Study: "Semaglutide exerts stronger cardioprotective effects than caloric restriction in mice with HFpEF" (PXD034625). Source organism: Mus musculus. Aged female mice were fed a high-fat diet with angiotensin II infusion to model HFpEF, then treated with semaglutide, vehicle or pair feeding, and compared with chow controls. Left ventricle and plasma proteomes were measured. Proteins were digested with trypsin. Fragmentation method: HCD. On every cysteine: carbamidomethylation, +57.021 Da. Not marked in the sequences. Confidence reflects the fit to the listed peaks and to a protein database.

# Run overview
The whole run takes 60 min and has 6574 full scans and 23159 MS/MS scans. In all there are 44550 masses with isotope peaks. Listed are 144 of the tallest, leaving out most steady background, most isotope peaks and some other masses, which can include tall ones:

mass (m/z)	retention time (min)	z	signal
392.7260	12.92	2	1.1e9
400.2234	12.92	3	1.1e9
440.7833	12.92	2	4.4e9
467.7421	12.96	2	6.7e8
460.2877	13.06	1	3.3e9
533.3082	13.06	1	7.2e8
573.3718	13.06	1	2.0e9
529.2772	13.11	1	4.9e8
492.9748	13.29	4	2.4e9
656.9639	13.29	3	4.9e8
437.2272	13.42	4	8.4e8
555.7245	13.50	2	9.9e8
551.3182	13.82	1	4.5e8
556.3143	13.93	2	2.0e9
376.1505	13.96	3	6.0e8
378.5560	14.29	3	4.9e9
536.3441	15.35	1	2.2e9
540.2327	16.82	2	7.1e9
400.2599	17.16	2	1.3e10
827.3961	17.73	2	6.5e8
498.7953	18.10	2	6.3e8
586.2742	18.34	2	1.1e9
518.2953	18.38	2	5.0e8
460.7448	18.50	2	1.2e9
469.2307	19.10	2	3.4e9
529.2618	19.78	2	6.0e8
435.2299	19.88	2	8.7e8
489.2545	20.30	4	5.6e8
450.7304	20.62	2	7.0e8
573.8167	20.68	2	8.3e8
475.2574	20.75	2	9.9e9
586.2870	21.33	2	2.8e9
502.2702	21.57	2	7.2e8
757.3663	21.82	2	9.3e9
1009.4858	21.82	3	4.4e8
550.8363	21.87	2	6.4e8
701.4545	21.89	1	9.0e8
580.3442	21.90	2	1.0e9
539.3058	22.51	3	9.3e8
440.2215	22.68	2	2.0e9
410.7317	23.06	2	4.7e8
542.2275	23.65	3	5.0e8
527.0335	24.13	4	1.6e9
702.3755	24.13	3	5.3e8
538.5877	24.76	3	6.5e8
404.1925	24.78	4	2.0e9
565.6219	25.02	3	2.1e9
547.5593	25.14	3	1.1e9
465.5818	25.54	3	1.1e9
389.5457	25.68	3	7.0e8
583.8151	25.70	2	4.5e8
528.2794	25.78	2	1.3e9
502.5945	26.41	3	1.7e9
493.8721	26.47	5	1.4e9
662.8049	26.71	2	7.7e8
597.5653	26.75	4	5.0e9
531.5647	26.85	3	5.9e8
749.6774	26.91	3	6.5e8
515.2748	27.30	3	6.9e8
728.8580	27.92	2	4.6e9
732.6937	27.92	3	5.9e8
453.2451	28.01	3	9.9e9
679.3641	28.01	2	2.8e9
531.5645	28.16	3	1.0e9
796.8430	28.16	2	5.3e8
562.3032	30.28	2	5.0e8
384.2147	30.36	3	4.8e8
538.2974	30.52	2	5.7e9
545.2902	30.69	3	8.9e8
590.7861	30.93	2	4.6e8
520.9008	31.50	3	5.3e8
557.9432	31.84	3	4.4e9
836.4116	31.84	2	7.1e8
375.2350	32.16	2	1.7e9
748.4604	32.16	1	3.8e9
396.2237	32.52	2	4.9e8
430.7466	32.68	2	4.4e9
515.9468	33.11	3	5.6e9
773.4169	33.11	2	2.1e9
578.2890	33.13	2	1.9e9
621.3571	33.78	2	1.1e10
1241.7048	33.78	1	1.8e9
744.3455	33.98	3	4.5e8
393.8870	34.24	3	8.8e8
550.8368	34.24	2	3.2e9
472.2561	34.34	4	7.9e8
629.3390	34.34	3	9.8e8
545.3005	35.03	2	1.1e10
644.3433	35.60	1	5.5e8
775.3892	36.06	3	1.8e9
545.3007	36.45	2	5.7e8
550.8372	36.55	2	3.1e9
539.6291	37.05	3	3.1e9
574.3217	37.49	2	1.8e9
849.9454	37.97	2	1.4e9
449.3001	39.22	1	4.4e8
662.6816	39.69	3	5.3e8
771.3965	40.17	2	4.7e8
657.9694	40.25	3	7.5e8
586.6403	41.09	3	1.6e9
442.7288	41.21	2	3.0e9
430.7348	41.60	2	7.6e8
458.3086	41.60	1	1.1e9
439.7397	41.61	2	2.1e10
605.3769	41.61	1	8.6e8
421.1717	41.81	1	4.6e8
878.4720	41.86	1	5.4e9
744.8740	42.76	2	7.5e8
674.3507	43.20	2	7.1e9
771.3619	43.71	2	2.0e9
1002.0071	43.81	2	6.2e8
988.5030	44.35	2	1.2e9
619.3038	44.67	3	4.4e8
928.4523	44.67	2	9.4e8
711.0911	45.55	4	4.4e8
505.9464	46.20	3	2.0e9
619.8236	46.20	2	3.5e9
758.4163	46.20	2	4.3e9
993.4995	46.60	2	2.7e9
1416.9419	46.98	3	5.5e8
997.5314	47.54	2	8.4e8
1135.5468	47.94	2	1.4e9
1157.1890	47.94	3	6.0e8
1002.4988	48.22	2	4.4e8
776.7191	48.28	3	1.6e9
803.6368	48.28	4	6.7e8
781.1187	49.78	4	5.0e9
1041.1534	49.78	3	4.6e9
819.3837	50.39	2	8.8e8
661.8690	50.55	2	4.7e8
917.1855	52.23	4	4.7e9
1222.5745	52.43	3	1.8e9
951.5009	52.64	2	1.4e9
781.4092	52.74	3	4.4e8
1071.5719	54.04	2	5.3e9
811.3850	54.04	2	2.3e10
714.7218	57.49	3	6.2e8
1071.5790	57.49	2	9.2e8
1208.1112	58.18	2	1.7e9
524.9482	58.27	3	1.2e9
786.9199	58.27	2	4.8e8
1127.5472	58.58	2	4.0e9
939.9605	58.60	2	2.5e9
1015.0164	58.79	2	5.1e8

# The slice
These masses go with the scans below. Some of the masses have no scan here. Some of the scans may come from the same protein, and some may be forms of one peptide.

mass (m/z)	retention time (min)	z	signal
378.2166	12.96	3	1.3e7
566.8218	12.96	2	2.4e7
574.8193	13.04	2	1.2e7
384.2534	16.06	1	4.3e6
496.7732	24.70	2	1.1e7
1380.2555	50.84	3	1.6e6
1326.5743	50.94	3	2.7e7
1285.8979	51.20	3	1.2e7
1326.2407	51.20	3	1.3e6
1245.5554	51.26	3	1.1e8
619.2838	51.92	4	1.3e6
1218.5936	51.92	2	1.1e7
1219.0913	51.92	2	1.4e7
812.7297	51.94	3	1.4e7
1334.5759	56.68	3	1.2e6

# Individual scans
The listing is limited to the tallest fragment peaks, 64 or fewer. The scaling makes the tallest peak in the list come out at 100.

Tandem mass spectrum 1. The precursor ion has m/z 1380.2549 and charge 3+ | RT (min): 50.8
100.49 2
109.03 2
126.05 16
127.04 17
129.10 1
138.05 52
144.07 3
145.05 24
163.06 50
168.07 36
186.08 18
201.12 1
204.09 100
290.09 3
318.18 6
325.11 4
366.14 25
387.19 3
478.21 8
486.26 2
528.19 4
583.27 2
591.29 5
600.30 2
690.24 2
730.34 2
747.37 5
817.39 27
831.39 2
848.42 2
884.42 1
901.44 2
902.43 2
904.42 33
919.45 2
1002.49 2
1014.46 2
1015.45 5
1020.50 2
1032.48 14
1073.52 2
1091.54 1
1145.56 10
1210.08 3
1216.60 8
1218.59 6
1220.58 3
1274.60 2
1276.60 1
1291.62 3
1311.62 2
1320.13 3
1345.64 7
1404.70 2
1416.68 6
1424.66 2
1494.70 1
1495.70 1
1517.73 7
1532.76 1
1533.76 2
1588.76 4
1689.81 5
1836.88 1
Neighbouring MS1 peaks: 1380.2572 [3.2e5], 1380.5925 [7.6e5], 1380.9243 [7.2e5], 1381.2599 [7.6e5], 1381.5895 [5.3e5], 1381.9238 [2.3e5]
Candidate sequences:
- SLGEVN[Glycan:HexNAc2Hex8]FTATAEALQSPELCGNK (confidence 90%)
From: Pregnancy zone protein (Pzp, Q61838)
Assignments: {"204.09": "HexNAc", "138.05": "HexNAc fragment", "168.07": "HexNAc-2H2O", "904.42": "y8", "817.39": "y7", "366.14": "HexHexNAc", "186.08": "HexNAc-H2O", "1032.48": "y9", "1145.56": "y10", "478.21": "y4", "1216.60": "y11", "1345.64": "y12", "1517.73": "y14", "1416.68": "y13", "318.18": "y3", "1218.59": "Y0++", "747.37": "b7", "1689.81": "y16", "591.29": "y5", "1015.45": "y9-NH3", "528.19": "Hex2HexNAc", "1588.76": "y15", "1320.13": "Y1++", "144.07": "HexNAc fragment", "1220.58": "b12", "387.19": "b4", "1291.62": "b13", "919.45": "b9", "486.26": "b5", "730.34": "b7-NH3", "831.39": "b8-NH3", "1404.70": "b14", "583.27": "b6-NH3", "1014.46": "y9-H2O", "901.44": "b9-H2O", "848.42": "b8", "600.30": "b6", "1073.52": "b11-H2O", "1020.50": "b10", "902.43": "b9-NH3", "1533.76": "b15 iso1", "1002.49": "b10-H2O", "1532.76": "b15", "1836.88": "y17", "201.12": "b2", "129.10": "y1-H2O", "1091.54": "b11"}

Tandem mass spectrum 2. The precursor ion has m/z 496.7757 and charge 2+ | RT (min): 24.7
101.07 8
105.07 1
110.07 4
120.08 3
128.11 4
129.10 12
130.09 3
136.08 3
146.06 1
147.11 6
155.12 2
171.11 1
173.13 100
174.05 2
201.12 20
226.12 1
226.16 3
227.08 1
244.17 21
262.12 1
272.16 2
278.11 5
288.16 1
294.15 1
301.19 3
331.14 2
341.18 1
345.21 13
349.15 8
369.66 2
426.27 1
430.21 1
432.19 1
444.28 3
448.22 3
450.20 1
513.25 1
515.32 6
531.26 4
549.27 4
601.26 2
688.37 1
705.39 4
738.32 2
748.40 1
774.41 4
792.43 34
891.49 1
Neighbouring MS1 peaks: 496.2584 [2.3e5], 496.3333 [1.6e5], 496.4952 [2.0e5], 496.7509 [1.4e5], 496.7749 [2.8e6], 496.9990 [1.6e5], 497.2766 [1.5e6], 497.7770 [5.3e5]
Candidate sequences:
- TVSW[Trp->Kynurenin]AVTPK (confidence 90%)
From: Pregnancy zone protein (Pzp, Q61838)
Assignments: {"173.13": "a2", "792.43": "y7", "244.17": "y2", "201.12": "b2", "345.21": "y3", "129.10": "y1-H2O", "349.15": "internal-SW[Trp->Kynurenin]A", "147.11": "y1", "515.32": "y5", "278.11": "internal-SW[Trp->Kynurenin]", "774.41": "y7-H2O", "549.27": "b5", "531.26": "b5-H2O", "705.39": "y6", "130.09": "y1-NH3", "448.22": "internal-VSW[Trp->Kynurenin]A", "226.16": "y2-H2O", "444.28": "y4", "272.16": "internal-AVT", "331.14": "internal-SW[Trp->Kynurenin]A-H2O", "891.49": "y8", "426.27": "y4-H2O", "288.16": "b3", "171.11": "internal-AV", "262.12": "internal-W[Trp->Kynurenin]A", "688.37": "y6-NH3"}

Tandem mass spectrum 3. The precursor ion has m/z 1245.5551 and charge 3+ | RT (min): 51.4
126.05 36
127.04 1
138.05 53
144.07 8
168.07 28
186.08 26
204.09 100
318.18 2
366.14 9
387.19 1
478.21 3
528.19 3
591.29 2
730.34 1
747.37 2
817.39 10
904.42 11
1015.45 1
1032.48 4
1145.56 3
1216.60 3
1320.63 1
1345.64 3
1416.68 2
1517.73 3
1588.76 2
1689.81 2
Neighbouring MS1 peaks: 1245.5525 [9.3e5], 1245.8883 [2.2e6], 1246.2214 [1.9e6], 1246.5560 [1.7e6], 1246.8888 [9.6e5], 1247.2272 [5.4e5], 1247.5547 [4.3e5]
Candidate sequences: none found

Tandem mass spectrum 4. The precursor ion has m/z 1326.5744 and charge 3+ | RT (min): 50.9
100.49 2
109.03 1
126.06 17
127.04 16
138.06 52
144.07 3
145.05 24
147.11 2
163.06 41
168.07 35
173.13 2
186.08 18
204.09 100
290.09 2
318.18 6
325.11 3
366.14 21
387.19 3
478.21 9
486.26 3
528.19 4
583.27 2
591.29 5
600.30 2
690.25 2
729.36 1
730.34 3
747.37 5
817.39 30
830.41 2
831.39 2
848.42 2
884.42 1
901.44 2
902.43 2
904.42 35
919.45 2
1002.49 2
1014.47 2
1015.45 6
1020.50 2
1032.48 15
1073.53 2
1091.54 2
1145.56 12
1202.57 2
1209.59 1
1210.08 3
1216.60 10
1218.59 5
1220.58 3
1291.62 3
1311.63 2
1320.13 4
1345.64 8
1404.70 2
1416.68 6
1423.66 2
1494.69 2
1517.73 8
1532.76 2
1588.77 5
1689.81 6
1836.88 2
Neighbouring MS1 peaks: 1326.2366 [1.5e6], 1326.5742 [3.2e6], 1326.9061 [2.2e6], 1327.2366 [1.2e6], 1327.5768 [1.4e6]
Candidate sequences:
- SLGEVN[Glycan:HexNAc2Hex7]FTATAEALQSPELCGNK with an M+1 precursor (confidence 90%)
From: Pregnancy zone protein (Pzp, Q61838)
Assignments: {"204.09": "HexNAc", "138.06": "HexNAc fragment", "168.07": "HexNAc-2H2O", "904.42": "y8", "817.39": "y7", "366.14": "HexHexNAc", "186.08": "HexNAc-H2O", "1032.48": "y9", "1145.56": "y10", "1216.60": "y11", "478.21": "y4", "1345.64": "y12", "1517.73": "y14", "1416.68": "y13", "1015.45": "y9-NH3", "318.18": "y3", "1689.81": "y16", "1218.59": "Y0++", "1588.77": "y15", "591.29": "y5", "747.37": "b7", "528.19": "Hex2HexNAc", "1320.13": "Y1++", "387.19": "b4", "144.07": "HexNAc fragment", "1220.58": "b12", "730.34": "b7-NH3", "486.26": "b5", "1291.62": "b13", "902.43": "b9-NH3", "1014.47": "y9-H2O", "901.44": "b9-H2O", "919.45": "b9", "848.42": "b8", "1020.50": "b10", "831.39": "b8-NH3", "583.27": "b6-NH3", "600.30": "b6", "1532.76": "b15", "1836.88": "y17", "1073.53": "b11-H2O", "147.11": "y1", "1091.54": "b11", "1404.70": "b14", "1002.49": "b10-H2O", "173.13": "a2", "830.41": "b8-H2O", "1202.57": "b12-H2O", "729.36": "b7-H2O"}

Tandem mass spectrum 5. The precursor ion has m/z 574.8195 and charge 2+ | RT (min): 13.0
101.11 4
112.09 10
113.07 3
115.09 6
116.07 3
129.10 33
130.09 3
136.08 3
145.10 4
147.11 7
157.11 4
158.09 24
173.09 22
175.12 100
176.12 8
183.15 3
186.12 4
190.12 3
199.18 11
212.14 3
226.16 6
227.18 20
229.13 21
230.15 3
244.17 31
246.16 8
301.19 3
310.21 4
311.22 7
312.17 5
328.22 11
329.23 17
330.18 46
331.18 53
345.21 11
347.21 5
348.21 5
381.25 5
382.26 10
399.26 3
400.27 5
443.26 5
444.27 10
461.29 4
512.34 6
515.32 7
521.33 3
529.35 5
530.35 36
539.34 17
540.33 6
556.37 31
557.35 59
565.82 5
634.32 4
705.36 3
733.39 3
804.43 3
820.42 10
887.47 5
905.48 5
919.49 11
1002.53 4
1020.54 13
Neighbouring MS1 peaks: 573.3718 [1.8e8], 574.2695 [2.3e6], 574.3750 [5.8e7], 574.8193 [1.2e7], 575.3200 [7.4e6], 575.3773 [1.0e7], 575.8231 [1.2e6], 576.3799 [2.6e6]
Compared with scan 2, this peptide measures about 156.09 Da heavier. Shared peaks include that scan's y1, y2, y3 and y5. Moved by the same mass: scan 2's b5 to 705.36 (b6 here).
Candidate sequences:
- KTVSW[Dioxidation]AVTPK (confidence 90%)
From: Pregnancy zone protein (Pzp, Q61838)
Assignments: {"129.10": "y1-H2O", "244.17": "y2", "1020.54": "y9", "345.21": "y3", "919.49": "y8", "820.42": "y7", "515.32": "y5", "147.11": "y1", "226.16": "y2-H2O", "565.82": "prec-H2O++", "887.47": "b8-H2O", "905.48": "b8", "101.11": "a1", "1002.53": "b9", "634.32": "b5", "804.43": "b7", "130.09": "y1-NH3", "230.15": "b2", "212.14": "b2-H2O", "733.39": "y6", "705.36": "b6"}

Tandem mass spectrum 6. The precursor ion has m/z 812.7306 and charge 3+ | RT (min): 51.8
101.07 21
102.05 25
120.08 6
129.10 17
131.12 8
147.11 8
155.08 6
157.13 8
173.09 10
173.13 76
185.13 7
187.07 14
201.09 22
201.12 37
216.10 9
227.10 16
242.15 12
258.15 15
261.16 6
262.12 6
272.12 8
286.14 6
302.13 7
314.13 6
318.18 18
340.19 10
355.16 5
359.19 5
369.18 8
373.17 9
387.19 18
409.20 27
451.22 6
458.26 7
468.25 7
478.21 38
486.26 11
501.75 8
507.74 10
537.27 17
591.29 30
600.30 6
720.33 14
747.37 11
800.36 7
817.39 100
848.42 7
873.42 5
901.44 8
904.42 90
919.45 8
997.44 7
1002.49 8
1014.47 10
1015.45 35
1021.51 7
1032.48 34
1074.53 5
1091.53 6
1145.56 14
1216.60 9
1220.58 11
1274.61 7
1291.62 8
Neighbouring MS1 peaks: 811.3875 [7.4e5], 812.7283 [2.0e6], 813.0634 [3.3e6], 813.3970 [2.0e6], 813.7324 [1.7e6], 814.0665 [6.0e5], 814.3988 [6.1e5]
Candidate sequences:
- SLGEVNFTATAEALQSPELCGNK (confidence 99%)
From: Pregnancy zone protein (Pzp, Q61838)
Assignments: {"817.39": "y7", "904.42": "y8", "173.13": "a2", "478.21": "y4", "201.12": "b2", "1015.45": "y9-NH3", "1032.48": "y9", "591.29": "y5", "409.20": "y7++", "102.05": "imm(E)", "201.09": "internal-AE", "101.07": "imm(Q)", "387.19": "b4", "318.18": "y3", "129.10": "y1-H2O", "227.10": "internal-PE", "258.15": "b3", "1145.56": "y10", "187.07": "internal-GE", "720.33": "y6", "242.15": "internal-LQ", "747.37": "b7", "1220.58": "b12", "486.26": "b5", "173.09": "internal-TA", "340.19": "internal-PEL", "1014.47": "y9-H2O", "507.74": "y9-H2O++", "373.17": "internal-ATAE", "216.10": "internal-QS", "1216.60": "y11", "919.45": "b9", "1002.49": "b10-H2O", "1291.62": "b13", "901.44": "b9-H2O", "157.13": "internal-AL-CO", "272.12": "internal-AEA", "369.18": "b4-H2O", "147.11": "y1", "302.13": "internal-TAE", "800.36": "y7-NH3", "185.13": "internal-AL", "458.26": "a5", "848.42": "b8", "468.25": "b5-H2O", "314.13": "internal-SPE", "286.14": "internal-GEV", "120.08": "imm(F)", "600.30": "b6", "262.12": "internal-NF", "1091.53": "b11", "261.16": "y2", "155.08": "internal-TA-H2O", "359.19": "a4"}

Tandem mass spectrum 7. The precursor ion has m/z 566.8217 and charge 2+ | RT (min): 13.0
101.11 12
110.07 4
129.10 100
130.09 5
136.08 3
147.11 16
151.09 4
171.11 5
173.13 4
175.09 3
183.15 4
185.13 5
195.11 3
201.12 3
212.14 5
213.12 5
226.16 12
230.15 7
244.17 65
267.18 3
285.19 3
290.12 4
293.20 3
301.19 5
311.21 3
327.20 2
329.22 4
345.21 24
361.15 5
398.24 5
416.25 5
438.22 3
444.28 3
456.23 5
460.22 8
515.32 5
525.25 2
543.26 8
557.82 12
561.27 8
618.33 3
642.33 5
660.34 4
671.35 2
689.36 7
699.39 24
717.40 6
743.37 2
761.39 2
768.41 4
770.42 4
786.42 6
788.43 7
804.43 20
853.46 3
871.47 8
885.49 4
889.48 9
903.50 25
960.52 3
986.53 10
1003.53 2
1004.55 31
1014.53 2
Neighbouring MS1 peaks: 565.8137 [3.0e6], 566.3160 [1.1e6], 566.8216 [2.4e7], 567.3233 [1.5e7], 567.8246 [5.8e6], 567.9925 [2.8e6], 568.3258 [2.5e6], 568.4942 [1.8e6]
Relative to scan 5, the neutral mass is about 16.00 Da lighter. Shared peaks include scan 5's b2, y1, y2, y3 and y5. Shifted by that mass: that scan's b5 to 618.33, b6 to 689.36, b7 to 788.43, b8 to 889.48, b9 to 986.53.
Candidate sequences:
- KTVSW[Oxidation]AVTPK (confidence 90%)
From: Pregnancy zone protein (Pzp, Q61838)
Assignments: {"129.10": "y1-H2O", "244.17": "y2", "1004.55": "y9", "903.50": "y8", "345.21": "y3", "699.39": "y6-H2O", "804.43": "y7", "147.11": "y1", "101.11": "a1", "226.16": "y2-H2O", "557.82": "prec-H2O++", "986.53": "b9", "889.48": "b8", "460.22": "internal-VSW[Oxidation]A", "871.47": "b8-H2O", "230.15": "b2", "788.43": "b7", "689.36": "b6", "786.42": "y7-H2O", "717.40": "y6", "515.32": "y5", "398.24": "b4-H2O", "361.15": "internal-SW[Oxidation]A", "416.25": "b4", "171.11": "internal-AV", "212.14": "b2-H2O", "130.09": "y1-NH3", "213.12": "b2-NH3", "329.22": "b3", "885.49": "y8-H2O", "173.13": "internal-TV-CO", "290.12": "internal-SW[Oxidation]", "770.42": "b7-H2O", "444.28": "y4", "618.33": "b5", "201.12": "internal-TV", "311.21": "b3-H2O", "671.35": "b6-H2O", "327.20": "y3-H2O"}

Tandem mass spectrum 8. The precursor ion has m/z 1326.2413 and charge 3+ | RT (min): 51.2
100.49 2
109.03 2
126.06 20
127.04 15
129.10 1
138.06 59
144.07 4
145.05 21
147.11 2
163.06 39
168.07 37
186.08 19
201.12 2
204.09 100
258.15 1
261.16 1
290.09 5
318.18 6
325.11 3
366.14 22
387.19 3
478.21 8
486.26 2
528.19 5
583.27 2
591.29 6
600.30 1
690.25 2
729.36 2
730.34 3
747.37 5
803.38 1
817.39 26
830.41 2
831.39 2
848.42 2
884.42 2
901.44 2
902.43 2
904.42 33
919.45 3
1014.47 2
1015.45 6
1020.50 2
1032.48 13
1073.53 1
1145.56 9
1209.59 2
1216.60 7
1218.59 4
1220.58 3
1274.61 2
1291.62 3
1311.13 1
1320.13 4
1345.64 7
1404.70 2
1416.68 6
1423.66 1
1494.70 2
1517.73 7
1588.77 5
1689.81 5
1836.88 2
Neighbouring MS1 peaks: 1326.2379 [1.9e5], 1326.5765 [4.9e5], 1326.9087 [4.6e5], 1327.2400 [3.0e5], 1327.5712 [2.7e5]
Candidate sequences:
- SLGEVN[Glycan:HexNAc2Hex7]FTATAEALQSPELCGNK (confidence 90%)
From: Pregnancy zone protein (Pzp, Q61838)
Assignments: {"204.09": "HexNAc", "138.06": "HexNAc fragment", "168.07": "HexNAc-2H2O", "904.42": "y8", "817.39": "y7", "366.14": "HexHexNAc", "186.08": "HexNAc-H2O", "1032.48": "y9", "1145.56": "y10", "478.21": "y4", "1345.64": "y12", "1517.73": "y14", "1216.60": "y11", "318.18": "y3", "591.29": "y5", "1416.68": "y13", "1015.45": "y9-NH3", "1689.81": "y16", "1588.77": "y15", "528.19": "Hex2HexNAc", "747.37": "b7", "144.07": "HexNAc fragment", "1218.59": "Y0++", "1320.13": "Y1++", "387.19": "b4", "730.34": "b7-NH3", "1291.62": "b13", "1220.58": "b12", "919.45": "b9", "486.26": "b5", "831.39": "b8-NH3", "583.27": "b6-NH3", "848.42": "b8", "1014.47": "y9-H2O", "1836.88": "y17", "901.44": "b9-H2O", "1020.50": "b10", "729.36": "b7-H2O", "201.12": "b2", "830.41": "b8-H2O", "1404.70": "b14", "902.43": "b9-NH3", "147.11": "y1", "258.15": "b3", "600.30": "b6", "1073.53": "b11-H2O", "129.10": "y1-H2O", "261.16": "y2"}

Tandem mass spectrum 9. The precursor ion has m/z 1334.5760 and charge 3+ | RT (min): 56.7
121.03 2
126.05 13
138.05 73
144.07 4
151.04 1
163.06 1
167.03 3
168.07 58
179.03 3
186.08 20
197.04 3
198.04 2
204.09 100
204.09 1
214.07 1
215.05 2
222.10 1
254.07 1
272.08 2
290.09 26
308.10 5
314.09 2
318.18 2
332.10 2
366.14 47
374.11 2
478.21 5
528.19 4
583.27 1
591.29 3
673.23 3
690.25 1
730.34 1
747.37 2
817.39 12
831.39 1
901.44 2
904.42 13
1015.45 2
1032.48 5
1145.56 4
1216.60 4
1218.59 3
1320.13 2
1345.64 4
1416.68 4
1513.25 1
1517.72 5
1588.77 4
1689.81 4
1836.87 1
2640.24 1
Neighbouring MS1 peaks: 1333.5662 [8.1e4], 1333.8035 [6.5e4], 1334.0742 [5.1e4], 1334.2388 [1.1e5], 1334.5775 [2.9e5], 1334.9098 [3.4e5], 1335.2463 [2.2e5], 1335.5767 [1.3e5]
Candidate sequences:
- SLGEVN[Glycan:HexNAc3Hex4NeuGc1]FTATAEALQSPELCGNK with an M+1 precursor (confidence 90%)
From: Pregnancy zone protein (Pzp, Q61838)
Assignments: {"204.09": "HexNAc", "138.05": "HexNAc fragment", "168.07": "HexNAc-2H2O", "366.14": "HexHexNAc", "290.09": "NeuGc-H2O", "186.08": "HexNAc-H2O", "904.42": "y8", "817.39": "y7", "1032.48": "y9", "308.10": "NeuGc", "1517.72": "y14", "478.21": "y4", "528.19": "Hex2HexNAc", "1216.60": "y11", "1145.56": "y10", "144.07": "HexNAc fragment", "1689.81": "y16", "1588.77": "y15", "1345.64": "y12", "1416.68": "y13", "1218.59": "Y0++", "591.29": "y5", "747.37": "b7", "318.18": "y3", "1320.13": "Y1++", "1015.45": "y9-NH3", "901.44": "b9-H2O", "583.27": "b6-NH3", "1836.87": "y17", "831.39": "b8-NH3", "730.34": "b7-NH3"}

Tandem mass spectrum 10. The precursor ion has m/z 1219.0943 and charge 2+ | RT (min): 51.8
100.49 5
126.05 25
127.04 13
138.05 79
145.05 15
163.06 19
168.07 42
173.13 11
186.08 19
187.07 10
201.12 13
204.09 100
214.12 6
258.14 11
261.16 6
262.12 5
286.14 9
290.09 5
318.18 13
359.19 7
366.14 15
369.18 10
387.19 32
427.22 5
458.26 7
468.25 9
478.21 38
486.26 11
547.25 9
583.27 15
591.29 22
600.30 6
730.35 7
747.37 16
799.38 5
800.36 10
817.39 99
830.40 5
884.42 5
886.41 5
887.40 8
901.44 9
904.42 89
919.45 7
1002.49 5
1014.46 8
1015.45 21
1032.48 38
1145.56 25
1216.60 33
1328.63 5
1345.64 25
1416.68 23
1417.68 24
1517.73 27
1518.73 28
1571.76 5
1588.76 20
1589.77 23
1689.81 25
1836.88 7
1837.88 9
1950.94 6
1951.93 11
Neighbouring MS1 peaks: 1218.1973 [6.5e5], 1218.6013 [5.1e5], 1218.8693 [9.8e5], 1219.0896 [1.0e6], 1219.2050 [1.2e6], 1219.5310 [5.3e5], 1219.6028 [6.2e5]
Candidate sequences:
- SLGEVNFTATAEALQSPELCGNK with an M+1 precursor (confidence 99%)
From: Pregnancy zone protein (Pzp, Q61838)
Assignments: {"817.39": "y7", "904.42": "y8", "1032.48": "y9", "478.21": "y4", "1216.60": "y11", "387.19": "b4", "1518.73": "y14 iso1", "1517.73": "y14", "1145.56": "y10", "1689.81": "y16", "1345.64": "y12", "1417.68": "y13 iso1", "1589.77": "y15 iso1", "1416.68": "y13", "591.29": "y5", "1015.45": "y9-NH3", "1588.76": "y15", "747.37": "b7", "583.27": "b6-NH3", "318.18": "y3", "201.12": "b2", "1951.93": "y18 iso1", "258.14": "b3", "173.13": "a2", "486.26": "b5", "187.07": "internal-GE", "369.18": "b4-H2O", "800.36": "y7-NH3", "901.44": "b9-H2O", "468.25": "b5-H2O", "286.14": "internal-GEV", "1837.88": "y17 iso1", "1014.46": "y9-H2O", "887.40": "y8-NH3", "458.26": "a5", "359.19": "a4", "919.45": "b9", "1836.88": "y17", "730.35": "b7-NH3", "600.30": "b6", "261.16": "y2", "214.12": "internal-VN", "1950.94": "y18", "1002.49": "b10-H2O", "262.12": "internal-NF", "799.38": "y7-H2O", "830.40": "b8-H2O", "427.22": "internal-SPEL", "886.41": "y8-H2O"}

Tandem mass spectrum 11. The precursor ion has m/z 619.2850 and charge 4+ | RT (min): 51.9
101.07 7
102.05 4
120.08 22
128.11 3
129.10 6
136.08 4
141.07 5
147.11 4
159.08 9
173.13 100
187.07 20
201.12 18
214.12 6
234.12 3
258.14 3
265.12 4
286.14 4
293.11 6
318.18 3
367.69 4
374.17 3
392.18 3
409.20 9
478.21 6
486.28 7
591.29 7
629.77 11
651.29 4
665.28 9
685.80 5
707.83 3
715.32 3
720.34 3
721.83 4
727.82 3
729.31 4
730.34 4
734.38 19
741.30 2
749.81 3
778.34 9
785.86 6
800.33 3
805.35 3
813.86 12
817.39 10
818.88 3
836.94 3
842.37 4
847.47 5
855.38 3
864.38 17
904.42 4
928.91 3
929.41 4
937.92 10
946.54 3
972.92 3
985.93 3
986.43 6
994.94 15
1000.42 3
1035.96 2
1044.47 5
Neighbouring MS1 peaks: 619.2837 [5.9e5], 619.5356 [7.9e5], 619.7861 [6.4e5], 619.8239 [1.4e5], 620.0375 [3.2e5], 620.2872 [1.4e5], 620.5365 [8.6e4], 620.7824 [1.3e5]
Relative to scan 6, this peptide measures about 37.94 Da heavier. The peaks in common include that scan's y1, y3, y4, y5, y6, y7, y7++ and y8.
Candidate sequences:
- SLGEVNFTATAEALQSPELCGNK, carrying a calcium ion in place of two protons (+37.947 Da) at an undetermined site (confidence 90%)
From: Pregnancy zone protein (Pzp, Q61838)
Assignments: {"173.13": "a2", "120.08": "imm(F)", "187.07": "internal-GE", "201.12": "b2", "864.38": "y16++", "994.94": "y18++", "813.86": "y15++", "937.92": "y17++", "817.39": "y7", "409.20": "y7++", "159.08": "internal-GE-CO", "778.34": "y14++", "101.07": "imm(Q)", "591.29": "y5", "129.10": "y1-H2O", "478.21": "y4", "986.43": "y18-NH3++", "214.12": "internal-VN", "1044.47": "y19++", "286.14": "internal-GEV", "147.11": "y1", "904.42": "y8", "929.41": "y17-NH3++", "730.34": "b7-NH3", "102.05": "imm(E)", "258.14": "b3", "985.93": "y18-H2O++", "855.38": "y16-H2O++", "805.35": "y15-NH3++", "727.82": "y13++", "720.34": "y6", "928.91": "y17-H2O++", "318.18": "y3", "1035.96": "y19-NH3++"}

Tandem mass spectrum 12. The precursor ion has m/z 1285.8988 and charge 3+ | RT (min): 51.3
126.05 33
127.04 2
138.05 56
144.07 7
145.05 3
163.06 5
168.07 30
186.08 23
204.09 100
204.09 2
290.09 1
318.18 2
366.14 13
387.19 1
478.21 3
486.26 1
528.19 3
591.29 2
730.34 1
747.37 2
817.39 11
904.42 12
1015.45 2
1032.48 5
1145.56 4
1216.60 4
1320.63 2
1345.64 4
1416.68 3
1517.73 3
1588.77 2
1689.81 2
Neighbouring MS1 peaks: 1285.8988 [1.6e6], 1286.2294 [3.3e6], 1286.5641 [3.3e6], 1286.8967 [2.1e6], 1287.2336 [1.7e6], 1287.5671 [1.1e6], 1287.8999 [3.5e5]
Candidate sequences: unknown

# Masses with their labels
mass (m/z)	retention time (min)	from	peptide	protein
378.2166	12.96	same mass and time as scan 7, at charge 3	KTVSW[Oxidation]AVTPK	Pzp
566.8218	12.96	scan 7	KTVSW[Oxidation]AVTPK	Pzp
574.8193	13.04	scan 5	KTVSW[Dioxidation]AVTPK	Pzp
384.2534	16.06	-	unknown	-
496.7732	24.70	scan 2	TVSW[Trp->Kynurenin]AVTPK	Pzp
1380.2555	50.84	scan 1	SLGEVN[Glycan:HexNAc2Hex8]FTATAEALQSPELCGNK	Pzp
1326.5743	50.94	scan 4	SLGEVN[Glycan:HexNAc2Hex7]FTATAEALQSPELCGNK with an M+1 precursor	Pzp
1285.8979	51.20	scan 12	unknown	-
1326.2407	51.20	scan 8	SLGEVN[Glycan:HexNAc2Hex7]FTATAEALQSPELCGNK	Pzp
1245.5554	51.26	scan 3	unknown	-
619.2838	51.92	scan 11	SLGEVNFTATAEALQSPELCGNK and a calcium ion in place of two protons (+37.947 Da), position not fixed by the fragments	Pzp
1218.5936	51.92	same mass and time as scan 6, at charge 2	SLGEVNFTATAEALQSPELCGNK	Pzp
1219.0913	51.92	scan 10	SLGEVNFTATAEALQSPELCGNK with an M+1 precursor	Pzp
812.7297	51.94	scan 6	SLGEVNFTATAEALQSPELCGNK	Pzp
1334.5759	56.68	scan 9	SLGEVN[Glycan:HexNAc3Hex4NeuGc1]FTATAEALQSPELCGNK with an M+1 precursor	Pzp

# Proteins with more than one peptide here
- Scans 1, 2, 4, 5, 6, 7, 8, 9, 10 and 11: 3 peptides of Pregnancy zone protein (Pzp, Q61838). These scans cover residues 866-898 of its 1495 residues.